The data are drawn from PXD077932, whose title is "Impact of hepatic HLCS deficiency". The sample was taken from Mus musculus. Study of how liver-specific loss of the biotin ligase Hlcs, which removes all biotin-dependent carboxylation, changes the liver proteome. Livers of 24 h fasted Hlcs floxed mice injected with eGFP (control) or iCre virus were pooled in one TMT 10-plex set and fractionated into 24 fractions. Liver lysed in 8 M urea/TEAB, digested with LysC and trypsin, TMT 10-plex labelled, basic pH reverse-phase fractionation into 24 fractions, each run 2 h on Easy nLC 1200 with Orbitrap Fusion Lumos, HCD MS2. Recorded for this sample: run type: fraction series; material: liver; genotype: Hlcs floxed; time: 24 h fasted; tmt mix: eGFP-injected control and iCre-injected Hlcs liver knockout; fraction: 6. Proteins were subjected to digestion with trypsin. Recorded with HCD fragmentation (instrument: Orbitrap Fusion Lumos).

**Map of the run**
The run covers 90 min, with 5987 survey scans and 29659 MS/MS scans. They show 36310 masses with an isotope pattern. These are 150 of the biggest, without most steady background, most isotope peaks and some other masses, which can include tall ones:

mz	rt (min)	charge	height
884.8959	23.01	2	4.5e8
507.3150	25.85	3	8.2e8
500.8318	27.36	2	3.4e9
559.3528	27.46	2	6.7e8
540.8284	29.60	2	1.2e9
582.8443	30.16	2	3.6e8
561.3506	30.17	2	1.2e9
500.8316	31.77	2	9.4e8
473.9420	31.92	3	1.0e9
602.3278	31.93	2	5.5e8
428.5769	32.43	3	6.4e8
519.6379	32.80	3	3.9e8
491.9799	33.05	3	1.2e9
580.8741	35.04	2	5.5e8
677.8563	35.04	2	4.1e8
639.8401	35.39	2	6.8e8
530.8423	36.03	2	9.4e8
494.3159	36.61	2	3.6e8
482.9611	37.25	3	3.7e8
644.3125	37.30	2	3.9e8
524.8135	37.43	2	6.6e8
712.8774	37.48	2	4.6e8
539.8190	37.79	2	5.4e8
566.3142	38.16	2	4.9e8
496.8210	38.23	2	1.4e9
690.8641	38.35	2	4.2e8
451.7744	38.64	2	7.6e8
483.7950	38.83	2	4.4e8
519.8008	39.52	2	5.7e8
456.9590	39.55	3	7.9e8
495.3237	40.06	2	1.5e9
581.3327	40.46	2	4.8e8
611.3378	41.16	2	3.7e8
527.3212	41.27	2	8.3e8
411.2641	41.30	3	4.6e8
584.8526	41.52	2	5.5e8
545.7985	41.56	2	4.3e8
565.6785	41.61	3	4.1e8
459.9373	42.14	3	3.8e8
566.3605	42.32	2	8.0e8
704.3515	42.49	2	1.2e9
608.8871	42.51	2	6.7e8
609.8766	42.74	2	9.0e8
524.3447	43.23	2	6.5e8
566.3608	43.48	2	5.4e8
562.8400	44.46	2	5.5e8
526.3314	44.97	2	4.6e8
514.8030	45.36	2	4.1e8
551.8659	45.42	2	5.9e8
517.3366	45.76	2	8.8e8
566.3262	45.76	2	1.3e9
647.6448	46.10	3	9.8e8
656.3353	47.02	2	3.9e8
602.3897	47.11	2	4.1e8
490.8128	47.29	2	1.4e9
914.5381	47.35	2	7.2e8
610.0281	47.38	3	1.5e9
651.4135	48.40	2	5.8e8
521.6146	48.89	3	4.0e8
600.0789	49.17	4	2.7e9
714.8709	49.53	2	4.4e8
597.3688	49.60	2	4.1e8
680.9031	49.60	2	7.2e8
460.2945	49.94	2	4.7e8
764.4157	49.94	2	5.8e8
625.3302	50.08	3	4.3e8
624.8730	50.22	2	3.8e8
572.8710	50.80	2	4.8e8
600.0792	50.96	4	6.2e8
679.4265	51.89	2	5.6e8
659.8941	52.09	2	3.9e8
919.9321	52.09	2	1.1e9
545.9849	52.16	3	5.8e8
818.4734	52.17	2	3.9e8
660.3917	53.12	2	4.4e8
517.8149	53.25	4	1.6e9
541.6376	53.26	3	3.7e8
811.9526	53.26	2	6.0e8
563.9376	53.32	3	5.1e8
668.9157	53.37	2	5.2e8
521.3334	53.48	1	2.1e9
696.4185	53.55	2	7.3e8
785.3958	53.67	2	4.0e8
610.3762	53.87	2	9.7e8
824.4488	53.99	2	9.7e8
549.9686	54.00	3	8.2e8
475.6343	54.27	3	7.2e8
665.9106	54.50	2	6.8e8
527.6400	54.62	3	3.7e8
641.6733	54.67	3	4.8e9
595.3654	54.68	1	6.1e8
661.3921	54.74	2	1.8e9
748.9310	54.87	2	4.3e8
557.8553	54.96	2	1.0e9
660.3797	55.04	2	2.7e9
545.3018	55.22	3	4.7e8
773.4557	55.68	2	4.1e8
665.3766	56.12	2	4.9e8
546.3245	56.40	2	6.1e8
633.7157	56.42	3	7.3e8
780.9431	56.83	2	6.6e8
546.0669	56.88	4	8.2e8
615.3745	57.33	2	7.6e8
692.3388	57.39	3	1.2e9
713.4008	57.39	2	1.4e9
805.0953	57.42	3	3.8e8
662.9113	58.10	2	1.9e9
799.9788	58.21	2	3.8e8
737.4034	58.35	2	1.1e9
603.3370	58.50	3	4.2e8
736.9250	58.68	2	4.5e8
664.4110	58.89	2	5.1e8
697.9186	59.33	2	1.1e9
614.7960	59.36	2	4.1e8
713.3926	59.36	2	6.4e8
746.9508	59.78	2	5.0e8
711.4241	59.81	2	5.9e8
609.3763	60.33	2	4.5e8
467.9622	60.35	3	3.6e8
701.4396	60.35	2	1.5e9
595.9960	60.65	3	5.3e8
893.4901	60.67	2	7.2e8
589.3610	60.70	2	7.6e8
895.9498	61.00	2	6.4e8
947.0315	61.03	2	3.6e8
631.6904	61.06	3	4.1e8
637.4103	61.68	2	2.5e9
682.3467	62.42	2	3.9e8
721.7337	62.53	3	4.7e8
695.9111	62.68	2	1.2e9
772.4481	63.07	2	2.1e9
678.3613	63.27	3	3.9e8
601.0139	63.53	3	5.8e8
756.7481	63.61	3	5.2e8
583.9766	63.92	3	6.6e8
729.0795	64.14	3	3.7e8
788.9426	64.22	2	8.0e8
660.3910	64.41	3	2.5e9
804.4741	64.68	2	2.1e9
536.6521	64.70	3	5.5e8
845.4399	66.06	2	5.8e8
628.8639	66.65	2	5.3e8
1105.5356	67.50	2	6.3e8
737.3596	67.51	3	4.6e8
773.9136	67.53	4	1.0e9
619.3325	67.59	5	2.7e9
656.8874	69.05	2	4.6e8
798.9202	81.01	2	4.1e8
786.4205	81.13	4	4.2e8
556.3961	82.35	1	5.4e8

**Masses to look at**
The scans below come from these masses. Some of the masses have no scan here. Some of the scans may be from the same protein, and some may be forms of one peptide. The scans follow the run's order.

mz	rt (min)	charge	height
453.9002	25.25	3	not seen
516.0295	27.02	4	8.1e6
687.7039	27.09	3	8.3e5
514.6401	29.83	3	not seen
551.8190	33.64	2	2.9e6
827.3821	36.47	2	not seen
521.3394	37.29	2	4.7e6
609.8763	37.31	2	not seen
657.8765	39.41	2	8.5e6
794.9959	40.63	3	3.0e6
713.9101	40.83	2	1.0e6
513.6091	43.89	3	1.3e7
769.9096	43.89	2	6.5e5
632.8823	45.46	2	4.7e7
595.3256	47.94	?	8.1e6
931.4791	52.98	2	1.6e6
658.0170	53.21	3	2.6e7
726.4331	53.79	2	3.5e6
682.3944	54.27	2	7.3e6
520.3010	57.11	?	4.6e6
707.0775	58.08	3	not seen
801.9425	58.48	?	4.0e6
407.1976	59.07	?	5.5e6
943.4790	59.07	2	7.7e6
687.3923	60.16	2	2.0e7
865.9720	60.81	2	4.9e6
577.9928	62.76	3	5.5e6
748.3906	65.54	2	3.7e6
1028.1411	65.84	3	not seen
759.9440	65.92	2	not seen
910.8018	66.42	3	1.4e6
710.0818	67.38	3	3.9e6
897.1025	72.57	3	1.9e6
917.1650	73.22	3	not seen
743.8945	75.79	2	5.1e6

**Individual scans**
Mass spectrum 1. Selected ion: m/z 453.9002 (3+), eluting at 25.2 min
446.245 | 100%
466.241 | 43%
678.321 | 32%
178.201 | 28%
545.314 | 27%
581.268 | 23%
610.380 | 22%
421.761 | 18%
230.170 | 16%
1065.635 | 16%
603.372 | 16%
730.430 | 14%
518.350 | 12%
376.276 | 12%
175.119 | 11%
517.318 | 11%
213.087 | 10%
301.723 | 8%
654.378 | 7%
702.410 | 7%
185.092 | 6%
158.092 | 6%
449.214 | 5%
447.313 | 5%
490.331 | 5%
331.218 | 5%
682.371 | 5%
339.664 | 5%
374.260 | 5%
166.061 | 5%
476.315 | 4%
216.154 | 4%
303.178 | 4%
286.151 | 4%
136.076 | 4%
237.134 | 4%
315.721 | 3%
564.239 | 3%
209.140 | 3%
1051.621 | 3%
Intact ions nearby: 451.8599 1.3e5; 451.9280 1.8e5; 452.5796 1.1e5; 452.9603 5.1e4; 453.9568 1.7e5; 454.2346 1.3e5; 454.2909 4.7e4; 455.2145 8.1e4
Identified fragments: 175.119: y1 +R | 303.178: y3 +GA | 466.241: y4 +Y | 581.268: y5 +D | 678.321: y6 +P | 339.664: y6^2+ | 331.218: b1 +[TMT6plex]-T | 446.245: b2 +D | 545.314: b3 +V | 682.371: b4 +H | 158.092: y1-NH3 | 286.151: y3-NH3 | 449.214: y4-NH3 | 564.239: y5-NH3 | 517.318: a3 | 654.378: a4 | 185.092: int PD-CO | 209.140: int VH-CO | 213.087: int PD | 237.134: int VH | 136.076: imm(Y) | 230.170: whole tag
Possible sequences:
1) [TMT6plex]-TDVHPDYGAR (99%)
From: Catalase (Cat, P24270)

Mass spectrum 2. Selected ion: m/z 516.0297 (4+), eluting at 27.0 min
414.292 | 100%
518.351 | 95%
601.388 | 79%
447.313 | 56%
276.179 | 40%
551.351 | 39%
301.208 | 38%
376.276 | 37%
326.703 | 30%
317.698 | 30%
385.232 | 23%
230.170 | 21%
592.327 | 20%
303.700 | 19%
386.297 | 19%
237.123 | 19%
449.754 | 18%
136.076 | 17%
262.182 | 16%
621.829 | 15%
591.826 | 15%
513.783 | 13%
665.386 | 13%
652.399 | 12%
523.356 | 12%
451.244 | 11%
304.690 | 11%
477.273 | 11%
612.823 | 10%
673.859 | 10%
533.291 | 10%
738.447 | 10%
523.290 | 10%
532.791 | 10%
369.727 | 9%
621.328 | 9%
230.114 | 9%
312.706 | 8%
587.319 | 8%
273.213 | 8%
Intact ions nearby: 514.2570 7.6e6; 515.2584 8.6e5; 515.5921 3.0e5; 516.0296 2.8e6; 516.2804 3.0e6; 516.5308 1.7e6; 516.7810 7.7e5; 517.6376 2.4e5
Identified fragments: 376.276: y1 +K[TMT6plex] | 447.313: y2 +A | 518.351: y3 +A | 665.386: y4 +M[Oxidation] | 301.208: b1 +[TMT6plex]-A | 414.292: b2 +I | 551.351: b3 +H | 276.179: b3^2+ | 652.399: b4 +T | 326.703: b4^2+ | 601.388: y4-CH4SO | 738.447: y5-CH4SO | 317.698: b4-H2O^2+ | 449.754: b6-H2O^2+ | 513.783: b7-H2O^2+ | 621.328: b10-H2O^2+ | 273.213: a1 | 386.297: a2 | 523.356: a3 | 230.114: int TQ | 136.076: imm(Y) | 230.170: whole tag
Possible sequences:
1) [TMT6plex]-AIHTYTQAGSHM[Oxidation]AAK[TMT6plex] (99%)
From: Catalase (Cat, P24270)

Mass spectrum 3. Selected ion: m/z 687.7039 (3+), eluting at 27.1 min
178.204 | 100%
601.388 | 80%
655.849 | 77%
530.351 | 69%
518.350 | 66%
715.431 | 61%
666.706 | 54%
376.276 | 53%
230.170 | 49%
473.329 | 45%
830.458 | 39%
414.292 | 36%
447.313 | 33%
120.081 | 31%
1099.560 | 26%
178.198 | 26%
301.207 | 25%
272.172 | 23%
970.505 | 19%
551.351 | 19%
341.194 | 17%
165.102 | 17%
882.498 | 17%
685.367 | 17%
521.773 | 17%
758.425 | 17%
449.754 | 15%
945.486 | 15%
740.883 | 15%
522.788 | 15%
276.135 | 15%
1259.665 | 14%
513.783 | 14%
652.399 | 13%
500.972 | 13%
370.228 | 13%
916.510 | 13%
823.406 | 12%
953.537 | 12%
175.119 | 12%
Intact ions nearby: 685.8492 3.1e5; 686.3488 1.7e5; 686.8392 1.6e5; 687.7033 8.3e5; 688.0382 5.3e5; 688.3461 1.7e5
Same neutral mass as scan 2, in a different charge state and at about the same time. The peaks in common include scan 2's b1, b2, b3, b4, y1, y2 and y3.
Identified fragments: 376.276: y1 +K[TMT6plex] | 447.313: y2 +A | 518.350: y3 +A | 301.207: b1 +[TMT6plex]-A | 414.292: b2 +I | 551.351: b3 +H | 652.399: b4 +T | 916.510: b6 +YT | 522.788: b7^2+ +Q | 1259.665: b10 +AGS | 601.388: y4-CH4SO | 882.498: y7-CH4SO | 953.537: y8-CH4SO | 449.754: b6-H2O^2+ | 513.783: b7-H2O^2+ | 230.170: whole tag
Possible sequences:
1) [TMT6plex]-AIHTYTQAGSHM[Oxidation]AAK[TMT6plex] (98%)
From: Catalase (Cat, P24270)

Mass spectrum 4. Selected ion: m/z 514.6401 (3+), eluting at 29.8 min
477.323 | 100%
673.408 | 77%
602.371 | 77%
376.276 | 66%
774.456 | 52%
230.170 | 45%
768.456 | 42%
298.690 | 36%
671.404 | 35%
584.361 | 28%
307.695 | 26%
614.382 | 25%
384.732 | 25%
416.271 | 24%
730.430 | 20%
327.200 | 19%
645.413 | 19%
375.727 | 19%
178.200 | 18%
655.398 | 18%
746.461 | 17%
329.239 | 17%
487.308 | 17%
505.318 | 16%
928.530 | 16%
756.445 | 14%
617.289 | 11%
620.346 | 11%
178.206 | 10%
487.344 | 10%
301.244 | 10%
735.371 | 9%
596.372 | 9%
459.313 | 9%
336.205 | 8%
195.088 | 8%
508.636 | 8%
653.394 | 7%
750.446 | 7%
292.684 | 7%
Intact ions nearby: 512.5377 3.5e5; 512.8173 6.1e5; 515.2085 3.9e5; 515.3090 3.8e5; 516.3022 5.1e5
Identified fragments: 376.276: y1 +K[TMT6plex] | 477.323: y2 +T | 614.382: y3 +H | 307.695: y3^2+ | 671.404: y4 +G | 336.205: y4^2+ | 768.456: y5 +P | 384.732: y5^2+ | 329.239: b1 +[TMT6plex]-V | 416.271: b2 +S | 602.371: b4 +VS | 673.408: b5 +A | 774.456: b6 +T | 928.530: b8 +PG | 459.313: y2-H2O | 596.372: y3-H2O | 298.690: y3-H2O^2+ | 653.394: y4-H2O | 327.200: y4-H2O^2+ | 750.446: y5-H2O | 375.727: y5-H2O^2+ | 584.361: b4-H2O | 655.398: b5-H2O | 756.445: b6-H2O | 301.244: a1 | 487.344: a3 | 645.413: a5 | 746.461: a6 | 508.636: precursor-H2O^3+ | 195.088: int GH | 230.170: whole tag
Possible sequences:
1) [TMT6plex]-VSVSATPGHTK[TMT6plex] (99%)
From: Large subunit GTPase 1 homolog (Lsg1, Q3UM18)

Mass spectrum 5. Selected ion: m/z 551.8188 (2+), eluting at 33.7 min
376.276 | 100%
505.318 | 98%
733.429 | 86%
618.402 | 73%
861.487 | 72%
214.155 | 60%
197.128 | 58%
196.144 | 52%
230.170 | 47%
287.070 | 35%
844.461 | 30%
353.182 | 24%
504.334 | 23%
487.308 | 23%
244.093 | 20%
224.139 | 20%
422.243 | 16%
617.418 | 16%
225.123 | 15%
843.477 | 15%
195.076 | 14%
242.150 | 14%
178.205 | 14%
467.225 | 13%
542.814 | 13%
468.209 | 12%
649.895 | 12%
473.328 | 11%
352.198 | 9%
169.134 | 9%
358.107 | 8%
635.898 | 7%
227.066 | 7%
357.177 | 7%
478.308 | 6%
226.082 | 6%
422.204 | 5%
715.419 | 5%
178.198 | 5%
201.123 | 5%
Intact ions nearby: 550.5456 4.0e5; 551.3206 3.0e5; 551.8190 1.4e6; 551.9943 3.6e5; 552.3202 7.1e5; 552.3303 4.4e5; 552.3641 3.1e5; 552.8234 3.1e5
Identified fragments: 376.276: y1 +K[TMT6plex] | 505.318: y2 +E | 618.402: y3 +L | 733.429: y4 +D | 861.487: y5 +Q | 242.150: b2 +QI | 487.308: y2-H2O | 715.419: y4-H2O | 843.477: y5-H2O | 844.461: y5-NH3 | 422.243: y5-H2O^2+ | 224.139: b2-H2O | 225.123: b2-NH3 | 352.198: b3-H2O | 353.182: b3-NH3 | 467.225: b4-H2O | 468.209: b4-NH3 | 214.155: a2 | 542.814: precursor-H2O^2+ | 244.093: int QD | 357.177: int IQD | 230.170: whole tag
Possible sequences:
1) QIQDLEK[TMT6plex] (98%)
From: Intermembrane lipid transfer protein VPS13C (Vps13c, Q8BX70)

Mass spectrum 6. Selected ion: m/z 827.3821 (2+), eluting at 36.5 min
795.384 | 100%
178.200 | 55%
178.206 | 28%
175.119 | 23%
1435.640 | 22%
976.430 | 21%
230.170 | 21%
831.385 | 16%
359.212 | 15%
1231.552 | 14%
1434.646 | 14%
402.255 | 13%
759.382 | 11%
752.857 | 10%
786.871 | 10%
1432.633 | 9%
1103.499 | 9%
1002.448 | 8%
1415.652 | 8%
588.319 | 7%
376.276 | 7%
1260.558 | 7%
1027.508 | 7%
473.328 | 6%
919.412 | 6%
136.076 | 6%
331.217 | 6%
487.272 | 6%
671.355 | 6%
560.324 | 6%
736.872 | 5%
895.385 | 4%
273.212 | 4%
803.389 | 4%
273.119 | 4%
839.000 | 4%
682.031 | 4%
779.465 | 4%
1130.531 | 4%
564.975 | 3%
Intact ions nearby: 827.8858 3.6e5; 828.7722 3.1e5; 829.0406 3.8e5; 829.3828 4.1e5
Identified fragments: 175.119: y1 +R | 759.382: y6 | 919.412: y7 +C[Carbamidomethyl] | 359.212: b1 +[TMT6plex]-E | 487.272: b2 +Q | 588.319: b3 +T | 895.385: b5 +M[Oxidation]C[Carbamidomethyl] | 273.119: y2-NH3 | 1002.448: y8-CH4SO | 1103.499: y9-CH4SO | 1231.552: y10-CH4SO | 671.355: b4-CH4SO | 831.385: b5-CH4SO | 1027.508: b7-CH4SO | 1415.652: b10-CH4SO | 331.217: a1 | 560.324: a3 | 795.384: precursor-CH4SO^2+ | 230.170: whole tag
Possible sequences:
1) [TMT6plex]-EQTM[Oxidation]C[Carbamidomethyl]PVC[Carbamidomethyl]LDR (85%)
From: E3 ubiquitin-protein ligase MIB1 (Mib1, Q80SY4)

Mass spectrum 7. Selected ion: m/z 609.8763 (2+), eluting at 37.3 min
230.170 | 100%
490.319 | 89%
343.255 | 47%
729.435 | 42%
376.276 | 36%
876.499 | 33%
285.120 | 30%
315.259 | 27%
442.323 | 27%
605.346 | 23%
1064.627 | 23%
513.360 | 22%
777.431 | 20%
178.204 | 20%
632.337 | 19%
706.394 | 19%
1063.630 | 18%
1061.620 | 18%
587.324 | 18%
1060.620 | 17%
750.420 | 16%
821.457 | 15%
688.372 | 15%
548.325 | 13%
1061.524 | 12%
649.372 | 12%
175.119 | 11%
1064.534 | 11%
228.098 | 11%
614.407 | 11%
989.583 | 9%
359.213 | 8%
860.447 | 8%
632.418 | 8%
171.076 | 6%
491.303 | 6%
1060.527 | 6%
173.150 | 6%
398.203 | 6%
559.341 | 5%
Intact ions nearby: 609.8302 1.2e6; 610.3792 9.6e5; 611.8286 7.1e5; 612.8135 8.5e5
Identified fragments: 376.276: y1 +K[TMT6plex] | 490.319: y2 +N | 605.346: y3 +N[Deamidated] | 706.394: y4 +T | 777.431: y5 +A | 876.499: y6 +V | 343.255: b1 +[TMT6plex]-I | 442.323: b2 +V | 513.360: b3 +A | 614.407: b4 +T | 729.435: b5 +N[Deamidated] | 315.259: a1 | 230.170: whole tag
Possible sequences:
1) [TMT6plex]-IVATN[Deamidated]NK[TMT6plex] (98%)
From: Thioredoxin reductase 1, cytoplasmic (Txnrd1, Q9JMH6)

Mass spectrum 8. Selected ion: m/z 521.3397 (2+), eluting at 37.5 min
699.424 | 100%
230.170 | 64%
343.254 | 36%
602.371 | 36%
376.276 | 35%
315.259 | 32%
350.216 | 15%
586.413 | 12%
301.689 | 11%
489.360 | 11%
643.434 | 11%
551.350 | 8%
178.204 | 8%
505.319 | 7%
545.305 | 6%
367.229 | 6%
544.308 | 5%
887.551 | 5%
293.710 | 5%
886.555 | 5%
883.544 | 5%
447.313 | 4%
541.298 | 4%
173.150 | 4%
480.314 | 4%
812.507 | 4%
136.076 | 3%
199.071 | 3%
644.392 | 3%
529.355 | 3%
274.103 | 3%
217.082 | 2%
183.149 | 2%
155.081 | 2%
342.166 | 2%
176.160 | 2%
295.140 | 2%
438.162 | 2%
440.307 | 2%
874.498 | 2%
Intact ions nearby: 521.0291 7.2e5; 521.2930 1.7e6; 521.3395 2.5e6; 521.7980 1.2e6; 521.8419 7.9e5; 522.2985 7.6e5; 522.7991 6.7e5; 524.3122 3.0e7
Identified fragments: no ion series assigned
Possible sequences: unknown

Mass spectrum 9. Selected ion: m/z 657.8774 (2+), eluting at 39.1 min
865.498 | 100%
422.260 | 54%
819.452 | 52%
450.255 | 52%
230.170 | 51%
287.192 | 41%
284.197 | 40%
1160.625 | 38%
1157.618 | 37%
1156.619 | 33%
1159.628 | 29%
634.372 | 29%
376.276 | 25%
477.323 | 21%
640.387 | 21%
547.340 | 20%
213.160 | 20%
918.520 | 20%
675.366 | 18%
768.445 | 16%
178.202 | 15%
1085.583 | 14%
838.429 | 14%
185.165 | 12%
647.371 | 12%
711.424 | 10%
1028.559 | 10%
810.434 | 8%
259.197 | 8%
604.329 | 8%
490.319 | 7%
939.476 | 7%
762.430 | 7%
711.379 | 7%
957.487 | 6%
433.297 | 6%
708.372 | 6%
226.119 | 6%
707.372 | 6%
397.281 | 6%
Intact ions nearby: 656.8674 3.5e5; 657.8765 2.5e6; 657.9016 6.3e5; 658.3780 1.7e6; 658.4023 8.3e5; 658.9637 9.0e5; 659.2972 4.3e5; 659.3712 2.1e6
Identified fragments: 376.276: y1 +K[TMT6plex] | 477.323: y2 +T | 640.387: y3 +Y | 711.424: y4 +A | 768.445: y5 +G | 865.498: y6 +P | 1028.559: y7 +Y | 287.192: b1 +[TMT6plex]-G | 450.255: b2 +Y | 604.329: b4 +PG | 675.366: b5 +A | 838.429: b6 +Y | 939.476: b7 +T | 259.197: a1 | 422.260: a2 | 647.371: a5 | 810.434: a6 | 226.119: int PGA | 230.170: whole tag
Possible sequences:
1) [TMT6plex]-GYPGAYTK[TMT6plex] (99%)
From: Trifunctional purine biosynthetic protein adenosine-3 (Gart, Q64737)

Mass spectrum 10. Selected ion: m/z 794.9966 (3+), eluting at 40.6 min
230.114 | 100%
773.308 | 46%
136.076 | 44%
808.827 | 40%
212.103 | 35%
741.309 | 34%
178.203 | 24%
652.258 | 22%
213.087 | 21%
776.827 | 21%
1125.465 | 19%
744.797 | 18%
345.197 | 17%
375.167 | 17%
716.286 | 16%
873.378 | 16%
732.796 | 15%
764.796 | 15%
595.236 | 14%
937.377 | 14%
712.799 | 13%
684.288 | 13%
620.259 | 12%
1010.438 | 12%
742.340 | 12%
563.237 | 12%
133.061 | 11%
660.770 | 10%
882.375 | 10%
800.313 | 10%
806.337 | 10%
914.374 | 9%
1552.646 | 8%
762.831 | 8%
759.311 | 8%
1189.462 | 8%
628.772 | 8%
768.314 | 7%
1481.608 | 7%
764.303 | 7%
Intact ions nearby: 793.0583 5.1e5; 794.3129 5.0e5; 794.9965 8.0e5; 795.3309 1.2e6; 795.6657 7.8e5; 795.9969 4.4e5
Identified fragments: 133.061: y1 +N | 230.114: y2 +P | 345.197: b1 +[TMT6plex]-D | 806.337: b5 | 937.377: b6 +M | 1189.462: b8 +HD | 595.236: b8^2+ | 652.258: b9^2+ +N | 716.286: b10^2+ +Q | 744.797: b11^2+ +G | 773.308: b12^2+ +G | 808.827: b13^2+ +A | 914.374: b15^2+ +PN | 212.103: y2-H2O | 213.087: y2-NH3 | 375.167: y3-H2O | 742.340: b5-CH4SO | 873.378: b6-CH4SO | 1010.438: b7-CH4SO | 1125.465: b8-CH4SO | 1481.608: b12-CH4SO | 764.303: b12-H2O^2+ | 764.796: b12-NH3^2+ | 1552.646: b13-CH4SO | 800.313: b13-NH3^2+ | 136.076: imm(Y)
Possible sequences:
1) [TMT6plex]-DGPM[Oxidation]C[Carbamidomethyl]MHDNQGGAPNYYPN (95%)
From: Catalase (Cat, P24270)

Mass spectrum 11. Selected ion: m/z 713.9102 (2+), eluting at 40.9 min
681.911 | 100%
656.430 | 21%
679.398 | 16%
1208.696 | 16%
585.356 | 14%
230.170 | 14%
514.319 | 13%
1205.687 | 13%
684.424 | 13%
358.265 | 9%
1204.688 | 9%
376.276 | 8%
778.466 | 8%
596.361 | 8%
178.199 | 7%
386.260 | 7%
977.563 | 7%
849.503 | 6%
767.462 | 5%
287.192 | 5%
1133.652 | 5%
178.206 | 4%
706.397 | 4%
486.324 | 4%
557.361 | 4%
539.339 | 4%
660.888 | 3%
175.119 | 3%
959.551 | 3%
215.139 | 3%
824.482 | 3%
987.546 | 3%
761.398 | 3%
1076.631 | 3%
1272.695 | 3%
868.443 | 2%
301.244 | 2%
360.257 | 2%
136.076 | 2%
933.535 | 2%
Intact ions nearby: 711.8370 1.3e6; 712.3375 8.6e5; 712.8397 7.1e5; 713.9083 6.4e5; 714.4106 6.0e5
Identified fragments: 376.276: y1 +K[TMT6plex] | 539.339: y2 +Y | 596.361: y3 +G | 287.192: b1 +[TMT6plex]-G | 386.260: b2 +V | 514.319: b3 +Q | 585.356: b4 +A | 684.424: b5 +V | 679.398: y4-CH4SO | 778.466: y5-CH4SO | 849.503: y6-CH4SO | 977.563: y7-CH4SO | 1076.631: y8-CH4SO | 767.462: b6-CH4SO | 824.482: b7-CH4SO | 987.546: b8-CH4SO | 358.265: a2 | 486.324: a3 | 557.361: a4 | 656.430: a5 | 681.911: precursor-CH4SO^2+ | 136.076: imm(Y) | 230.170: whole tag
Possible sequences:
1) [TMT6plex]-GVQAVM[Oxidation]GYK[TMT6plex] (99%)
From: Large subunit GTPase 1 homolog (Lsg1, Q3UM18)

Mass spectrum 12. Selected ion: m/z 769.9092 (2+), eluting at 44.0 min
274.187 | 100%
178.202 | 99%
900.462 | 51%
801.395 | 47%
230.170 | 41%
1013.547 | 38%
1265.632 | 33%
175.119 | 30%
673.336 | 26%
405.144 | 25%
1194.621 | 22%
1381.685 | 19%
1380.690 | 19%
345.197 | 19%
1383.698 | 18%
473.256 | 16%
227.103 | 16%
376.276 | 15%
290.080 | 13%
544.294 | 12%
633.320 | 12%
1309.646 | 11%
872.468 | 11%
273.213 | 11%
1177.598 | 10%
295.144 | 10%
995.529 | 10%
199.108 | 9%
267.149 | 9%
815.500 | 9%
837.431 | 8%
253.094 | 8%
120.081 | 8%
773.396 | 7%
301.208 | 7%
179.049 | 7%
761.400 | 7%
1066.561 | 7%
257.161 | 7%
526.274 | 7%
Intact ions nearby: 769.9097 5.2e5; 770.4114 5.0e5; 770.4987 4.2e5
Identified fragments: 175.119: y1 +R | 274.187: y2 +V | 526.274: y4 +HD | 995.529: y8 | 1066.561: y9 +A | 1194.621: y10 +Q | 345.197: b1 +[TMT6plex]-D | 473.256: b2 +Q | 544.294: b3 +A | 673.336: b4 +E | 801.395: b5 +Q | 900.462: b6 +V | 1013.547: b7 +L | 1265.632: b9 +HD | 633.320: b9^2+ | 257.161: y2-NH3 | 1177.598: y10-NH3 | 773.396: a5 | 872.468: a6 | 761.400: precursor-NH3^2+ | 253.094: int HD | 230.170: whole tag
Possible sequences:
1) [TMT6plex]-DQAEQVLHDVR (99%)
From: Trifunctional purine biosynthetic protein adenosine-3 (Gart, Q64737)

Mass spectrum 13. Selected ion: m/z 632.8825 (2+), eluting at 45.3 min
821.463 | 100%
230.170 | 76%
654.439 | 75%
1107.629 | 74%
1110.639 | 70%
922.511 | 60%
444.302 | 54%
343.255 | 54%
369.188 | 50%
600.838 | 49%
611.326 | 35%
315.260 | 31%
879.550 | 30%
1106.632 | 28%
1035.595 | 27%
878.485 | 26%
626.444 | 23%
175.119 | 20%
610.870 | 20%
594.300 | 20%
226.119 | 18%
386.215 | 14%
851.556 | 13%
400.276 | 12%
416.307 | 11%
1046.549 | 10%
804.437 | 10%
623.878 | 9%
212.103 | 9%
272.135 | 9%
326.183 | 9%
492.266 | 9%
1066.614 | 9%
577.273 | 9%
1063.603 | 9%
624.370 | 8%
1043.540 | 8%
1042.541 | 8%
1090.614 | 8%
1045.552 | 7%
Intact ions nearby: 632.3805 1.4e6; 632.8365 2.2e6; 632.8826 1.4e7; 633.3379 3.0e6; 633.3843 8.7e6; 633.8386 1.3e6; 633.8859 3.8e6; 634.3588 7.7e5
Identified fragments: 175.119: y1 +R | 386.215: y3 +PN | 611.326: y5 +PQ | 821.463: y7 +PL | 922.511: y8 +T | 343.255: b1 +[TMT6plex]-L | 444.302: b2 +T | 654.439: b4 +PL | 879.550: b6 +PQ | 272.135: y2-NH3 | 369.188: y3-NH3 | 594.300: y5-NH3 | 804.437: y7-NH3 | 315.260: a1 | 416.307: a2 | 626.444: a4 | 851.556: a6 | 623.878: precursor-H2O^2+ | 624.370: precursor-NH3^2+ | 212.103: int PN | 226.119: int PQ | 230.170: whole tag
Possible sequences:
1) [TMT6plex]-LTPLPQPNR (99%)
From: Microsomal glutathione S-transferase 1 (Mgst1, Q91VS7)

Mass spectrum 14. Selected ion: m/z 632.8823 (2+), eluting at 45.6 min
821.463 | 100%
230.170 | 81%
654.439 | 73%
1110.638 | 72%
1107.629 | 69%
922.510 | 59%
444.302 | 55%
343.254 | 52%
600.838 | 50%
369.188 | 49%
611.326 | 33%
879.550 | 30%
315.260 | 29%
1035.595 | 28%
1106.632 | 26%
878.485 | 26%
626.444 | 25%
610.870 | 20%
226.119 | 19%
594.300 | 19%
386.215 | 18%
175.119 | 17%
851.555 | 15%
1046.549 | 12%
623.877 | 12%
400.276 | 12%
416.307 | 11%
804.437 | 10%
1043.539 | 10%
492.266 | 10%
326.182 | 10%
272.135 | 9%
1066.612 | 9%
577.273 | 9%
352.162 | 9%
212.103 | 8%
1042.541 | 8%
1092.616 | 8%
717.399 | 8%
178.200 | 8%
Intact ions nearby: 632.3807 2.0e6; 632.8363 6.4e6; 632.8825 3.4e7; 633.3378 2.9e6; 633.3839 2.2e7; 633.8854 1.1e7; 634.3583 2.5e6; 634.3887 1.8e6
The same precursor as scan 13 and at about the same time. The peaks in common include scan 13's b2, b4, b6, y1, y3, y5, y7 and y8.
Identified fragments: 175.119: y1 +R | 386.215: y3 +PN | 611.326: y5 +PQ | 821.463: y7 +PL | 922.510: y8 +T | 343.254: b1 +[TMT6plex]-L | 444.302: b2 +T | 654.439: b4 +PL | 879.550: b6 +PQ | 272.135: y2-NH3 | 369.188: y3-NH3 | 594.300: y5-NH3 | 804.437: y7-NH3 | 315.260: a1 | 416.307: a2 | 626.444: a4 | 851.555: a6 | 623.877: precursor-H2O^2+ | 212.103: int PN | 226.119: int PQ | 230.170: whole tag
Possible sequences:
1) [TMT6plex]-LTPLPQPNR (99%)
From: Microsomal glutathione S-transferase 1 (Mgst1, Q91VS7)

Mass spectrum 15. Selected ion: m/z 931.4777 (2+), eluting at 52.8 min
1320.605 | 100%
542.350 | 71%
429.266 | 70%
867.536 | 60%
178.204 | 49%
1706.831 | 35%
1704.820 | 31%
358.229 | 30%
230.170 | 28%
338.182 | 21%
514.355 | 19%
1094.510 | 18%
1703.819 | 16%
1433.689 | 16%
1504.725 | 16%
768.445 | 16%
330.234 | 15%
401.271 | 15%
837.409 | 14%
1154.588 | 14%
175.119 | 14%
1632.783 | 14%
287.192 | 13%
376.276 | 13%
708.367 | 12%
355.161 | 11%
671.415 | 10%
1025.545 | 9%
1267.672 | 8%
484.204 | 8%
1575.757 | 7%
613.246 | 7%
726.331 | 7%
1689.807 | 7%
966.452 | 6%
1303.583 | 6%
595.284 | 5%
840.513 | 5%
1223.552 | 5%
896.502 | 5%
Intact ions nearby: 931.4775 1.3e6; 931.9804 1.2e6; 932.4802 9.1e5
Identified fragments: 175.119: y1 +R | 338.182: y2 +Y | 595.284: y4 +QE | 708.367: y5 +L | 837.409: y6 +E | 966.452: y7 +E | 1094.510: y8 +Q | 1223.552: y9 +E | 1320.605: y10 +P | 1433.689: y11 +L | 1504.725: y12 +A | 1575.757: y13 +A | 287.192: b1 +[TMT6plex]-G | 358.229: b2 +A | 429.266: b3 +A | 542.350: b4 +L | 768.445: b6 +PE | 896.502: b7 +Q | 1025.545: b8 +E | 1154.588: b9 +E | 1267.672: b10 +L | 1303.583: y10-NH3 | 330.234: a2 | 401.271: a3 | 514.355: a4 | 355.161: int PEQ | 484.204: int PEQE | 613.246: int PEQEE | 726.331: int PEQEEL | 230.170: whole tag
Possible sequences:
1) [TMT6plex]-GAALPEQEELQEYR (99%)
From: Protein phosphatase 1 regulatory subunit 3G (Ppp1r3g, Q9CW07)

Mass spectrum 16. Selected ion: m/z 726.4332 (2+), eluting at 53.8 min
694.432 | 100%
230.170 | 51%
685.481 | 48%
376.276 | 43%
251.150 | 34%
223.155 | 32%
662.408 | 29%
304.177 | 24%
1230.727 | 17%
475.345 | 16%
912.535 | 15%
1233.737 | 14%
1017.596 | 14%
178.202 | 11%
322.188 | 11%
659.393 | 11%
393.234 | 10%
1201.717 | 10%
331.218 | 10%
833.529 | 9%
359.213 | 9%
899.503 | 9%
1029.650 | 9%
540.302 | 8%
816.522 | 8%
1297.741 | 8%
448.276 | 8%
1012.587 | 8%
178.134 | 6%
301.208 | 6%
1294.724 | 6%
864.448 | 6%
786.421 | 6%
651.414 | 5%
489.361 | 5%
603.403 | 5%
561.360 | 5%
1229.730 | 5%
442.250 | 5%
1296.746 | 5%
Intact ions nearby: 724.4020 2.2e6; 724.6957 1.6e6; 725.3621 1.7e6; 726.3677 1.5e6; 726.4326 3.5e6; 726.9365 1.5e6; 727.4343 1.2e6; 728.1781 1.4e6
Identified fragments: 376.276: y1 +K[TMT6plex] | 475.345: y2 +V | 685.481: y4 +PL | 816.522: y5 +M | 1017.596: y7 +SN | 1201.717: y9 +AI | 251.150: b2 +HL | 322.188: b3 +A | 864.448: b8 | 304.177: b3-H2O | 223.155: a2 | 230.170: whole tag
Possible sequences:
1) HLAISNMPLVK[TMT6plex] (99%)
From: Endoplasmic reticulum aminopeptidase 1 (Erap1, Q9EQH2)

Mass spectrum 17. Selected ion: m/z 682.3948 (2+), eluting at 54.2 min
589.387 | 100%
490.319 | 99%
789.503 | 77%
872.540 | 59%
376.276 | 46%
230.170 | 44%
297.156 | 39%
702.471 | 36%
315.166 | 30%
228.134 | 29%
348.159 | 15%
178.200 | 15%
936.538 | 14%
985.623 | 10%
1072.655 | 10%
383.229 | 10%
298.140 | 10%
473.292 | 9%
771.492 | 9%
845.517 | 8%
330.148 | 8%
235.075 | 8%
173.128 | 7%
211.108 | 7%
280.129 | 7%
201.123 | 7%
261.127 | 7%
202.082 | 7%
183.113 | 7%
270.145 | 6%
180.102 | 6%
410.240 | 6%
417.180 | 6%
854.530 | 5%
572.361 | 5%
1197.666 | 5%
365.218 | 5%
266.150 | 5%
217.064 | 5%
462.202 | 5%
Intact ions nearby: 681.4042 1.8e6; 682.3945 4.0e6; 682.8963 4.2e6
Identified fragments: 376.276: y1 +K[TMT6plex] | 490.319: y2 +N | 589.387: y3 +V | 702.471: y4 +L | 789.503: y5 +S | 936.538: y6 +M[Oxidation] | 228.134: b2 +LN | 315.166: b3 +S | 473.292: y2-NH3 | 572.361: y3-NH3 | 771.492: y5-H2O | 872.540: y6-CH4SO | 985.623: y7-CH4SO | 1072.655: y8-CH4SO | 211.108: b2-NH3 | 297.156: b3-H2O | 298.140: b3-NH3 | 410.240: b4-H2O | 173.128: int SL-CO | 183.113: int SL-H2O | 201.123: int SL | 202.082: int NS | 217.064: int M[Oxidation]S-H2O | 235.075: int M[Oxidation]S | 261.127: int LM[Oxidation] | 330.148: int SLM[Oxidation]-H2O | 348.159: int SLM[Oxidation] | 462.202: int NSLM[Oxidation] | 230.170: whole tag
Possible sequences:
1) LNSLM[Oxidation]SLVNK[TMT6plex] (99%)
From: 26S proteasome non-ATPase regulatory subunit 12 (Psmd12, Q9D8W5)

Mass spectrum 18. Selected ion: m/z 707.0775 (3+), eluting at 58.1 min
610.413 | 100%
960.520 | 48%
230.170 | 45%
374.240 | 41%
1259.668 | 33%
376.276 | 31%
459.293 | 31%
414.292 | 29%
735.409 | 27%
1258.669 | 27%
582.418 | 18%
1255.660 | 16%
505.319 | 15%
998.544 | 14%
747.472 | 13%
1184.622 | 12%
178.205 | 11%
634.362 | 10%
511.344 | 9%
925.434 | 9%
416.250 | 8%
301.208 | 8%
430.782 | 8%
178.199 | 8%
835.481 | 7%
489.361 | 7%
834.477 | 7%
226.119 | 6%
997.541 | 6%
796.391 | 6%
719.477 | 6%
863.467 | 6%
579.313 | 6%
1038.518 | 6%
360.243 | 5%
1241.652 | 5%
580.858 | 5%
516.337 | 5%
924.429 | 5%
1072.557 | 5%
Identified fragments: 376.276: y1 +K[TMT6plex] | 505.319: y2 +E | 634.362: y3 +E | 735.409: y4 +T | 863.467: y5 +Q | 960.520: y6 +P | 1259.668: y9 +GLE | 301.208: b1 +[TMT6plex]-A | 414.292: b2 +L | 511.344: b3 +P | 610.413: b4 +V | 747.472: b5 +H | 374.240: b5^2+ | 430.782: b6^2+ +L | 459.293: b7^2+ +G | 1241.652: y9-H2O | 582.418: a4 | 719.477: a5 | 226.119: int PQ | 230.170: whole tag
Possible sequences:
1) [TMT6plex]-ALPVHLGLEPQTEEK[TMT6plex] (99%)
From: Stimulated by retinoic acid gene 6 protein-like (Stra6l, Q9DBN1)

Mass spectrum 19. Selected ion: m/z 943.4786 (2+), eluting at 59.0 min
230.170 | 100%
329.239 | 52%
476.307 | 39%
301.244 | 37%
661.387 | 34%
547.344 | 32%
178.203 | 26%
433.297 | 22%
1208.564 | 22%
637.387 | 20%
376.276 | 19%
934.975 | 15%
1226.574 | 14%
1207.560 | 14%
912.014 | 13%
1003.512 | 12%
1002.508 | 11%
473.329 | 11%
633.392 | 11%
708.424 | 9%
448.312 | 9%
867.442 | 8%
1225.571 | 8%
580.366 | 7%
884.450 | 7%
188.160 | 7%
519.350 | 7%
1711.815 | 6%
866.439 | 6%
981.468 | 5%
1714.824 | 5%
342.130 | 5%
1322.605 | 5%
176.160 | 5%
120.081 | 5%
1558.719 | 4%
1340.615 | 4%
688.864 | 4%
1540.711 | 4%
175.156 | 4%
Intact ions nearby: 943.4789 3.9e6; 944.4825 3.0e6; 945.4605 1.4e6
Identified fragments: no ion series assigned
Possible sequences: unidentified

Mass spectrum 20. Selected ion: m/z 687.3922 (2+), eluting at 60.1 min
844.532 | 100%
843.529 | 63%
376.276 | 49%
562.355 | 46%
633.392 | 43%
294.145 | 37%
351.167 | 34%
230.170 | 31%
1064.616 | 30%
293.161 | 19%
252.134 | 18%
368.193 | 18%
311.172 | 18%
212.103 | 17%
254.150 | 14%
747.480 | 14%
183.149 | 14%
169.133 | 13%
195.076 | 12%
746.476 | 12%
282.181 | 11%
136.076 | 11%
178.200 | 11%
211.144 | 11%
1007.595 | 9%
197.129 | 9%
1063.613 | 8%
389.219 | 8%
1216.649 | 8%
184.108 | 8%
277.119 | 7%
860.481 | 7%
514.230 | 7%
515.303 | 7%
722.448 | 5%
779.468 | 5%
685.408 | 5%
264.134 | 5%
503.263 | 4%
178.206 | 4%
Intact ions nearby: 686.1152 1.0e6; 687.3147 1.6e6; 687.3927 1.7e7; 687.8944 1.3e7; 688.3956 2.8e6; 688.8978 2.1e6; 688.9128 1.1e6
Identified fragments: 376.276: y1 +K[TMT6plex] | 562.355: y2 +W | 633.392: y3 +A | 746.476: y4 +L | 843.529: y5 +P | 1063.613: y7 +GY | 212.103: b2 +NP | 311.172: b3 +V | 368.193: b4 +G | 195.076: b2-NH3 | 293.161: b3-H2O | 294.145: b3-NH3 | 351.167: b4-NH3 | 514.230: b5-NH3 | 184.108: a2 | 169.133: int PV-CO | 183.149: int PL-CO | 197.129: int PV | 211.144: int PL | 254.150: int PVG | 282.181: int PLA | 136.076: imm(Y) | 230.170: whole tag
Possible sequences:
1) NPVGYPLAWK[TMT6plex] (99%)
From: Endoplasmic reticulum aminopeptidase 1 (Erap1, Q9EQH2)

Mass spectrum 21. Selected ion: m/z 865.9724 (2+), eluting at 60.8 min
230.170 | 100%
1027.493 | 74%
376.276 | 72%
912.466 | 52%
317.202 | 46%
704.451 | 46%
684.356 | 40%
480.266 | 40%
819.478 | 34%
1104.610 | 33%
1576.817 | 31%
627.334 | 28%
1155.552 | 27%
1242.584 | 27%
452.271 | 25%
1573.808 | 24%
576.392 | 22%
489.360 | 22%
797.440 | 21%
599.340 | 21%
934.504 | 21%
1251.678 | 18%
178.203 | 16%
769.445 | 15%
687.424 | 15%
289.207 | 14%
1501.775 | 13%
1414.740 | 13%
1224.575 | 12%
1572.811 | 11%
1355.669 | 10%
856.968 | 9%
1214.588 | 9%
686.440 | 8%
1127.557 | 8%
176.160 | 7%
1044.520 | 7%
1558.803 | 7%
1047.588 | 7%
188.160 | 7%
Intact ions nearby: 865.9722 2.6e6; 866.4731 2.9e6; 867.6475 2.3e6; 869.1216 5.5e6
Identified fragments: 376.276: y1 +K[TMT6plex] | 489.360: y2 +I | 576.392: y3 +S | 704.451: y4 +Q | 819.478: y5 +D | 934.504: y6 +D | 1047.588: y7 +L | 1104.610: y8 +G | 1251.678: y9 +F | 1414.740: y10 +Y | 317.202: b1 +[TMT6plex]-S | 480.266: b2 +Y | 627.334: b3 +F | 684.356: b4 +G | 797.440: b5 +L | 912.466: b6 +D | 1027.493: b7 +D | 1155.552: b8 +Q | 1242.584: b9 +S | 1355.669: b10 +I | 686.440: y4-H2O | 687.424: y4-NH3 | 1224.575: b9-H2O | 289.207: a1 | 452.271: a2 | 599.340: a3 | 769.445: a5 | 1127.557: a8 | 1214.588: a9 | 856.968: precursor-H2O^2+ | 230.170: whole tag
Possible sequences:
1) [TMT6plex]-SYFGLDDQSIK[TMT6plex] (99%)
From: Interferon gamma inducible protein 47 (Ifi47, Q99M59)

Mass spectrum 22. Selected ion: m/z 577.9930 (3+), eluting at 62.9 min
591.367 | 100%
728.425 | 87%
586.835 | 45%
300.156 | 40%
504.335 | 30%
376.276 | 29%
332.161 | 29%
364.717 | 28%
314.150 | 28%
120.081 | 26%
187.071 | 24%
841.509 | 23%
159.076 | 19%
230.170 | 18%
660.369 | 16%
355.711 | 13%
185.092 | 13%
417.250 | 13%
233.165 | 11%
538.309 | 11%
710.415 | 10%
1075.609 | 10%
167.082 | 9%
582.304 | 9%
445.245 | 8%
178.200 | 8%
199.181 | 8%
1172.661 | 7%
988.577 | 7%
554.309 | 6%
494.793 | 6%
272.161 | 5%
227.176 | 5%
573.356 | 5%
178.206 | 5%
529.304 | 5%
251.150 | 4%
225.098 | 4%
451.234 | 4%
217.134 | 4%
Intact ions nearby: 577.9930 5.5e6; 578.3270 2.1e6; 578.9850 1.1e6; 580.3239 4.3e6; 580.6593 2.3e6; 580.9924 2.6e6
Identified fragments: 376.276: y1 +K[TMT6plex] | 504.335: y2 +Q | 591.367: y3 +S | 728.425: y4 +H | 364.717: y4^2+ | 841.509: y5 +I | 988.577: y6 +F | 494.793: y6^2+ | 1075.609: y7 +S | 538.309: y7^2+ | 1172.661: y8 +P | 586.835: y8^2+ | 660.369: y9^2+ +F | 187.071: b2 +DA | 300.156: b3 +I | 573.356: y3-H2O | 710.415: y4-H2O | 355.711: y4-H2O^2+ | 529.304: y7-H2O^2+ | 159.076: a2 | 272.161: a3 | 167.082: int PS-H2O | 185.092: int PS | 199.181: int IL-CO | 225.098: int HS | 227.176: int IL | 251.150: int IH | 314.150: int FPS-H2O | 332.161: int FPS | 445.245: int LFPS | 582.304: int PSFIH | 120.081: imm(F) | 230.170: whole tag
Possible sequences:
1) DAILFPSFIHSQK[TMT6plex] (50%)
2) DALLFPSFIHSQK[TMT6plex] (50%)
From: Catalase (Cat, P24270)

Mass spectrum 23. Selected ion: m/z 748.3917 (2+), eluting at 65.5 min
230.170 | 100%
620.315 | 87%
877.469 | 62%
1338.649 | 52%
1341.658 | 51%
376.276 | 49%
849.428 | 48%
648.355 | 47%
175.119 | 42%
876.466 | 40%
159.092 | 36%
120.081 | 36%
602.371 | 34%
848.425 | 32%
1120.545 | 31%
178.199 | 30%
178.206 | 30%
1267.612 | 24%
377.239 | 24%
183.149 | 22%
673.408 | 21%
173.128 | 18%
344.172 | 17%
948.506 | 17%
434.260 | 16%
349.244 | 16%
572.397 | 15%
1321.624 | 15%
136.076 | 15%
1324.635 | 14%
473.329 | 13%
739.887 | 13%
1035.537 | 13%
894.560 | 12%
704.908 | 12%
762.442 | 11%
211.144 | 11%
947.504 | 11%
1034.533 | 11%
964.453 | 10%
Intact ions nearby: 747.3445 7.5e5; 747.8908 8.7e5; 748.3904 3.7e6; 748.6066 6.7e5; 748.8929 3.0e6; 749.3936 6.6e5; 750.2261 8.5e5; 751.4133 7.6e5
Identified fragments: 175.119: y1 +R | 620.315: y5 | 848.425: y7 +LD | 377.239: b1 +[TMT6plex]-F | 434.260: b2 +G | 648.355: b4 +VD | 876.466: b6 +LD | 947.504: b7 +A | 1034.533: b8 +S | 344.172: y2-NH3 | 349.244: a1 | 120.081: imm(F) | 159.092: imm(W) | 230.170: whole tag | 1035.537: b8 M+1
Possible sequences:
1) [TMT6plex]-FGVDLDASTWR (99%)
From: Trifunctional purine biosynthetic protein adenosine-3 (Gart, Q64737)

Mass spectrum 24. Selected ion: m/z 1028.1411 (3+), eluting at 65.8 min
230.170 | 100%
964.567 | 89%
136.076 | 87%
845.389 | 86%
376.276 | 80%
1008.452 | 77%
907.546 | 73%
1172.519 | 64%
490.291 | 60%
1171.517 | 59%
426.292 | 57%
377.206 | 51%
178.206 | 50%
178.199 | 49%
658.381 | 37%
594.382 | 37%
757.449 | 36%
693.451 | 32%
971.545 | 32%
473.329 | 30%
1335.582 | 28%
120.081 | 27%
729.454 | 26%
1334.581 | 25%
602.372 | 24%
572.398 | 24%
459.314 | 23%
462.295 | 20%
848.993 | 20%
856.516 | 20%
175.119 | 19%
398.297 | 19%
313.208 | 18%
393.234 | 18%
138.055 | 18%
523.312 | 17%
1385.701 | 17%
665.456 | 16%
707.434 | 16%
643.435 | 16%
Identified fragments: 376.276: y1 +K[TMT6plex] | 523.312: y2 +M[Oxidation] | 707.434: y4 +AL | 393.234: b1 +[TMT6plex]-Y | 845.389: b5 | 1008.452: b6 +Y | 1171.517: b7 +Y | 1334.581: b8 +Y | 459.314: y2-CH4SO | 572.398: y3-CH4SO | 643.435: y4-CH4SO | 120.081: imm(F) | 136.076: imm(Y) | 230.170: whole tag | 1172.519: b7 M+1 | 1335.582: b8 M+1
Possible sequences:
1) [TMT6plex]-YYSSDYYYVGGFYGGC[Carbamidomethyl]NEALM[Oxidation]K[TMT6plex] picked at isotope +1 (90%)
From: Dipeptidyl peptidase 1 (Ctsc, P97821)

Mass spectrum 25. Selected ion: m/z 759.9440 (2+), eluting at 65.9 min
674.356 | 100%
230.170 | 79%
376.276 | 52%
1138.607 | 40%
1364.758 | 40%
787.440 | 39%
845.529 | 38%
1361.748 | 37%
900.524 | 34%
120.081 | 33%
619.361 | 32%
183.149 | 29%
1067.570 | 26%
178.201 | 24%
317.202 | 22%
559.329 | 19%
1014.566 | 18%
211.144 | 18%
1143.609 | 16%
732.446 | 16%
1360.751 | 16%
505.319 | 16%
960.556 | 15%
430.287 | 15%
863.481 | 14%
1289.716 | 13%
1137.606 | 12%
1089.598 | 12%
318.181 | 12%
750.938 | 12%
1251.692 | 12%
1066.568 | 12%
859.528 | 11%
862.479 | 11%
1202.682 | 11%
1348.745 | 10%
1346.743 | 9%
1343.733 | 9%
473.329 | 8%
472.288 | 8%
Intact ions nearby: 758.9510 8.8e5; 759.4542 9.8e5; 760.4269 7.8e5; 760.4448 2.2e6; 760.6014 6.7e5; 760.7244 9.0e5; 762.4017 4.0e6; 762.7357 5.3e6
Identified fragments: 376.276: y1 +K[TMT6plex] | 505.319: y2 +E | 619.361: y3 +N | 732.446: y4 +L | 845.529: y5 +L | 960.556: y6 +D | 1089.598: y7 +E | 1202.682: y8 +L | 317.202: b1 +[TMT6plex]-S | 430.287: b2 +L | 559.329: b3 +E | 674.356: b4 +D | 787.440: b5 +L | 900.524: b6 +L | 1014.566: b7 +N | 1143.609: b8 +E | 750.938: precursor-H2O^2+ | 230.170: whole tag
Possible sequences:
1) [TMT6plex]-SLEDLLNEK[TMT6plex] (99%)
From: Microtubule-associated tumor suppressor 1 homolog (Mtus1, Q5HZI1)

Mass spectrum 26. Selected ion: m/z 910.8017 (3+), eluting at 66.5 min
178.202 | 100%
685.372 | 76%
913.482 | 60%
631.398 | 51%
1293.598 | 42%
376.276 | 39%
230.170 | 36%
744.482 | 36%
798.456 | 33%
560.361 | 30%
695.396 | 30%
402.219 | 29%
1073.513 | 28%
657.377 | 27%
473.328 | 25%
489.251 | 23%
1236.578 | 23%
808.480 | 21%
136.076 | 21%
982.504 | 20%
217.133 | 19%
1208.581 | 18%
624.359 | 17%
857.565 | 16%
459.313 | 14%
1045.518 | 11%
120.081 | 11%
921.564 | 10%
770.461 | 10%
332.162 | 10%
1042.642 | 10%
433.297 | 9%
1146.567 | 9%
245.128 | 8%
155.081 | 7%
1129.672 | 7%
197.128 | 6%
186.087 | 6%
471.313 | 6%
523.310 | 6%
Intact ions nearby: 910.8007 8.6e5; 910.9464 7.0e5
Identified fragments: 376.276: y1 +K[TMT6plex] | 523.310: y2 +M[Oxidation] | 624.359: y3 +T | 695.396: y4 +A | 808.480: y5 +I | 921.564: y6 +L | 402.219: b2 +[TMT6plex]-GD | 489.251: b3 +S | 685.372: b5 +PV | 798.456: b6 +I | 913.482: b7 +D | 1073.513: b8 +C[Carbamidomethyl] | 1236.578: b9 +Y | 1293.598: b10 +G | 459.313: y2-CH4SO | 560.361: y3-CH4SO | 631.398: y4-CH4SO | 744.482: y5-CH4SO | 857.565: y6-CH4SO | 1042.642: y8-CH4SO | 1129.672: y9-CH4SO | 657.377: a5 | 770.461: a6 | 1045.518: a8 | 1208.581: a9 | 155.081: int GP | 186.087: int GQ | 197.128: int PV | 217.133: int PF-CO | 245.128: int PF | 332.162: int PFS | 120.081: imm(F) | 136.076: imm(Y) | 230.170: whole tag
Possible sequences:
1) [TMT6plex]-GDSPVIDC[Carbamidomethyl]YGPFSGQLIATM[Oxidation]K[TMT6plex] (99%)
From: Elongation factor-like GTPase 1 (Efl1, Q8C0D5)

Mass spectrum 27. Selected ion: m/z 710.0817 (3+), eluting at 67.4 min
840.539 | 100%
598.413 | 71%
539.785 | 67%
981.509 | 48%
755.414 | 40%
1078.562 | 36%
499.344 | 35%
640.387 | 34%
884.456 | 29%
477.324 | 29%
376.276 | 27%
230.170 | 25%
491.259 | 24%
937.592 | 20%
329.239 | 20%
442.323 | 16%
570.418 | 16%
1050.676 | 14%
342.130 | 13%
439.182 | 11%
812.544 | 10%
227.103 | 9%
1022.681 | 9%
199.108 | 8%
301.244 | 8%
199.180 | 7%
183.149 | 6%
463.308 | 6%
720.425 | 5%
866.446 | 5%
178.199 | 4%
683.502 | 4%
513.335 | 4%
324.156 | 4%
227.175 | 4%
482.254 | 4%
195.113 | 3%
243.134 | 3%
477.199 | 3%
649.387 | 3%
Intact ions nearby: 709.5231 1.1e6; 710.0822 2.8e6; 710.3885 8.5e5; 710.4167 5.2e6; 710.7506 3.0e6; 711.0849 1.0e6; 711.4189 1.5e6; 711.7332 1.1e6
Identified fragments: 376.276: y1 +K[TMT6plex] | 477.324: y2 +T | 640.387: y3 +Y | 755.414: y4 +D | 884.456: y5 +E | 981.509: y6 +P | 491.259: y6^2+ | 1078.562: y7 +P | 539.785: y7^2+ | 329.239: b1 +[TMT6plex]-V | 442.323: b2 +I | 499.344: b3 +G | 598.413: b4 +V | 840.539: b6 +LE | 937.592: b7 +P | 1050.676: b8 +L | 866.446: y5-H2O | 482.254: y6-H2O^2+ | 301.244: a1 | 570.418: a4 | 812.544: a6 | 1022.681: a8 | 195.113: int PP | 199.108: int EP-CO | 227.103: int EP | 243.134: int LE | 324.156: int PPE | 342.130: int PED | 439.182: int PPED | 230.170: whole tag
Possible sequences:
1) [TMT6plex]-VIGVLEPLPPEDYTK[TMT6plex] (99%)
From: Elongation factor G, mitochondrial (Gfm1, Q8K0D5)

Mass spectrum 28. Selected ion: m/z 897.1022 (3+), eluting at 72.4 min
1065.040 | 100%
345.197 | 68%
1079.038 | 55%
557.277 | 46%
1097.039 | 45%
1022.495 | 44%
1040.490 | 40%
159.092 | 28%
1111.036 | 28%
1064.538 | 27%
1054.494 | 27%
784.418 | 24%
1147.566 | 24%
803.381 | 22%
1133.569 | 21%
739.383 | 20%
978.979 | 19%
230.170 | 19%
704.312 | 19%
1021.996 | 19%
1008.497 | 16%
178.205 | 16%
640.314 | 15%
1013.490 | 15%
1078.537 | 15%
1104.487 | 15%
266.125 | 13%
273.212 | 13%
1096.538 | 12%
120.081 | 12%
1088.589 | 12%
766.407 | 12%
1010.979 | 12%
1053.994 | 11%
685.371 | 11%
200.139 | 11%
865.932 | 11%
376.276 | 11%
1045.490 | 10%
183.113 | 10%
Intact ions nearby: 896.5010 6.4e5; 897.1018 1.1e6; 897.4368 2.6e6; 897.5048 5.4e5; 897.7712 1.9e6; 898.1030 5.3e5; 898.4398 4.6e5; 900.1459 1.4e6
Identified fragments: 345.197: b1 +[TMT6plex]-D | 557.277: b3 +PD | 704.312: b4 +M[Oxidation] | 803.381: b5 +V | 1104.487: b7 +WD | 1053.994: b15^2+ | 640.314: b4-CH4SO | 739.383: b5-CH4SO | 1040.490: b7-CH4SO | 120.081: imm(F) | 159.092: imm(W) | 230.170: whole tag | 1054.494: b15^2+ M+1
Possible sequences:
1) [TMT6plex]-DPDM[Oxidation]VWDFWSLRPESLHQVS (85%)
From: Catalase (Cat, P24270)

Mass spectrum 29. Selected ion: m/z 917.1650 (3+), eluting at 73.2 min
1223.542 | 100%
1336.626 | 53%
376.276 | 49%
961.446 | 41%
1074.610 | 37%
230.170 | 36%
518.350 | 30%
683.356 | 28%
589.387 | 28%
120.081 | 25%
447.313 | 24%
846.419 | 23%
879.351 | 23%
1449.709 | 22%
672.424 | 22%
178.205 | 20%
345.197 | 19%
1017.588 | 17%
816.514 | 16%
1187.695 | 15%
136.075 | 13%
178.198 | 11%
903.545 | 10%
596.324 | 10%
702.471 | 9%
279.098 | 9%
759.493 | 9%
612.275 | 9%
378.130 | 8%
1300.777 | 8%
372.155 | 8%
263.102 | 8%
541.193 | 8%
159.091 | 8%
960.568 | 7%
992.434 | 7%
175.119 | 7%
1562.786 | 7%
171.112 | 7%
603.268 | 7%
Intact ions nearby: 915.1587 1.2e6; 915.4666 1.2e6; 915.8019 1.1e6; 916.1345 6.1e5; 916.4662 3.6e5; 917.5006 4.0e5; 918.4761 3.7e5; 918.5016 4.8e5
Identified fragments: 376.276: y1 +K[TMT6plex] | 447.313: y2 +A | 518.350: y3 +A | 589.387: y4 +A | 702.471: y5 +L | 759.493: y6 +G | 816.514: y7 +G | 903.545: y8 +S | 960.568: y9 +G | 1017.588: y10 +G | 1074.610: y11 +G | 1187.695: y12 +I | 1300.777: y13 +I | 345.197: b1 +[TMT6plex]-D | 596.324: b4 +PPG | 683.356: b5 +S | 846.419: b6 +Y | 961.446: b7 +D | 1223.542: b9 +FD | 1336.626: b10 +L | 1449.709: b11 +I | 1562.786: b12 +I | 171.112: int IG | 263.102: int DF | 279.098: int YD | 378.130: int DFD | 541.193: int YDFD | 120.081: imm(F) | 136.075: imm(Y) | 230.170: whole tag
Possible sequences:
1) [TMT6plex]-DPPGSYDFDLIIIGGGSGGLAAAK[TMT6plex] (99%)
From: Thioredoxin reductase 1, cytoplasmic (Txnrd1, Q9JMH6)

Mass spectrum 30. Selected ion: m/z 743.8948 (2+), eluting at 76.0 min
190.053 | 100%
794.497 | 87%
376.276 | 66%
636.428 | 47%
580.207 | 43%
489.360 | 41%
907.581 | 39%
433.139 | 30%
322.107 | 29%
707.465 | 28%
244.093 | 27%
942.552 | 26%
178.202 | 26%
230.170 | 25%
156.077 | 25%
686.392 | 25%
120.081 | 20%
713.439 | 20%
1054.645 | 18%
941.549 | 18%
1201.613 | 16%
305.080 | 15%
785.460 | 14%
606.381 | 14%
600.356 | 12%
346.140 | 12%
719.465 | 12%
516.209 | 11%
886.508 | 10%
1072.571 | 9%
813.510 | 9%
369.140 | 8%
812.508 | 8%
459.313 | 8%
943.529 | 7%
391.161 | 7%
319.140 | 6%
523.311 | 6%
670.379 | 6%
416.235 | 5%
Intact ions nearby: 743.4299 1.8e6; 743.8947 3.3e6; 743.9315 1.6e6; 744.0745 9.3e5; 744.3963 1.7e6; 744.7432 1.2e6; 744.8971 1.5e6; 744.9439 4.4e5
Identified fragments: 376.276: y1 +K[TMT6plex] | 489.360: y2 +L | 636.428: y3 +F | 707.465: y4 +A | 794.497: y5 +S | 907.581: y6 +I | 1054.645: y7 +F | 190.053: b1 +[Acetyl]-M[Oxidation] | 305.080: b2 +D | 433.139: b3 +Q | 580.207: b4 +F | 369.140: b3-CH4SO | 516.209: b4-CH4SO | 244.093: int DQ | 391.161: int DQF | 120.081: imm(F) | 230.170: whole tag
Possible sequences:
1) [Acetyl]-M[Oxidation]DQFISAFLK[TMT6plex] (99%)
From: Interferon gamma inducible protein 47 (Ifi47, Q99M59)

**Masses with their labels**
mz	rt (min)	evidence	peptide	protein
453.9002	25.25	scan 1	[TMT6plex]-TDVHPDYGAR	Cat
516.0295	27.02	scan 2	[TMT6plex]-AIHTYTQAGSHM[Oxidation]AAK[TMT6plex]	Cat
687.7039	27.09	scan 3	[TMT6plex]-AIHTYTQAGSHM[Oxidation]AAK[TMT6plex]	Cat
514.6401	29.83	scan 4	[TMT6plex]-VSVSATPGHTK[TMT6plex]	Lsg1
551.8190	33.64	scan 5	QIQDLEK[TMT6plex]	Vps13c
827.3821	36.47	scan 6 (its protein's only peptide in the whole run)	[TMT6plex]-EQTM[Oxidation]C[Carbamidomethyl]PVC[Carbamidomethyl]LDR	Mib1 (rests on one peptide)
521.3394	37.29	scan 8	unknown	-
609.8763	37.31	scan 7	[TMT6plex]-IVATN[Deamidated]NK[TMT6plex]	Txnrd1
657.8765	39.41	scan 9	[TMT6plex]-GYPGAYTK[TMT6plex]	Gart
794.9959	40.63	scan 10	[TMT6plex]-DGPM[Oxidation]C[Carbamidomethyl]MHDNQGGAPNYYPN	Cat
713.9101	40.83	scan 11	[TMT6plex]-GVQAVM[Oxidation]GYK[TMT6plex]	Lsg1
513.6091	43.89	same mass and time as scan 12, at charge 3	[TMT6plex]-DQAEQVLHDVR	Gart
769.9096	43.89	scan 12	[TMT6plex]-DQAEQVLHDVR	Gart
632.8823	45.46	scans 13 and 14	[TMT6plex]-LTPLPQPNR	Mgst1
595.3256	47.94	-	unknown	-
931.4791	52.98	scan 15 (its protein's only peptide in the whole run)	[TMT6plex]-GAALPEQEELQEYR	Ppp1r3g (rests on one peptide)
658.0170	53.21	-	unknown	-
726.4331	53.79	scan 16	HLAISNMPLVK[TMT6plex]	Erap1
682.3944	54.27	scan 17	LNSLM[Oxidation]SLVNK[TMT6plex]	Psmd12
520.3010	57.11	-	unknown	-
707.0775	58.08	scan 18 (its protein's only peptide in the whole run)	[TMT6plex]-ALPVHLGLEPQTEEK[TMT6plex]	Stra6l (rests on one peptide)
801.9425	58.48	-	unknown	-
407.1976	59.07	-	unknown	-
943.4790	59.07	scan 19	unknown	-
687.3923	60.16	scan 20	NPVGYPLAWK[TMT6plex]	Erap1
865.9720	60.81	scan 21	[TMT6plex]-SYFGLDDQSIK[TMT6plex]	Ifi47
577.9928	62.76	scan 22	DAILFPSFIHSQK[TMT6plex] (I or L uncertain)	Cat
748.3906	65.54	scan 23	[TMT6plex]-FGVDLDASTWR	Gart
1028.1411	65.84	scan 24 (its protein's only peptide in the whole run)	[TMT6plex]-YYSSDYYYVGGFYGGC[Carbamidomethyl]NEALM[Oxidation]K[TMT6plex] picked at isotope +1	Ctsc (rests on one peptide)
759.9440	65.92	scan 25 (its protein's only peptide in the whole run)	[TMT6plex]-SLEDLLNEK[TMT6plex]	Mtus1 (rests on one peptide)
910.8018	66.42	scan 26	[TMT6plex]-GDSPVIDC[Carbamidomethyl]YGPFSGQLIATM[Oxidation]K[TMT6plex]	Efl1
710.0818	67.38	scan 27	[TMT6plex]-VIGVLEPLPPEDYTK[TMT6plex]	Gfm1
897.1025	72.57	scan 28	[TMT6plex]-DPDM[Oxidation]VWDFWSLRPESLHQVS	Cat
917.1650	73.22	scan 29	[TMT6plex]-DPPGSYDFDLIIIGGGSGGLAAAK[TMT6plex]	Txnrd1
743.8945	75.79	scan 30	[Acetyl]-M[Oxidation]DQFISAFLK[TMT6plex]	Ifi47

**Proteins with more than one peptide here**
- Scans 1, 2, 3, 10, 22 and 28: 5 peptides of Catalase (Cat, P24270). These scans cover residues 157-169, 178-197, 389-407, 483-492 and 508-522 of its 527 residues.
- Scans 4 and 11: 2 peptides of Large subunit GTPase 1 homolog (Lsg1, Q3UM18). These scans cover residues 398-408 and 594-602 of its 644 residues.
- Scans 7 and 29: 2 peptides of Thioredoxin reductase 1, cytoplasmic (Txnrd1, Q9JMH6). These scans cover residues 120-143 and 254-260 of its 613 residues.
- Scans 9, 12 and 23: 3 peptides of Trifunctional purine biosynthetic protein adenosine-3 (Gart, Q64737). These scans cover residues 343-350, 698-708 and 744-754 of its 1010 residues.
- Scans 16 and 20: 2 peptides of Endoplasmic reticulum aminopeptidase 1 (Erap1, Q9EQH2). These scans cover residues 202-212 and 831-840 of its 930 residues.
- Scans 21 and 30: 2 peptides of Interferon gamma inducible protein 47 (Ifi47, Q99M59). These scans cover residues 1-10 and 323-333 of its 420 residues.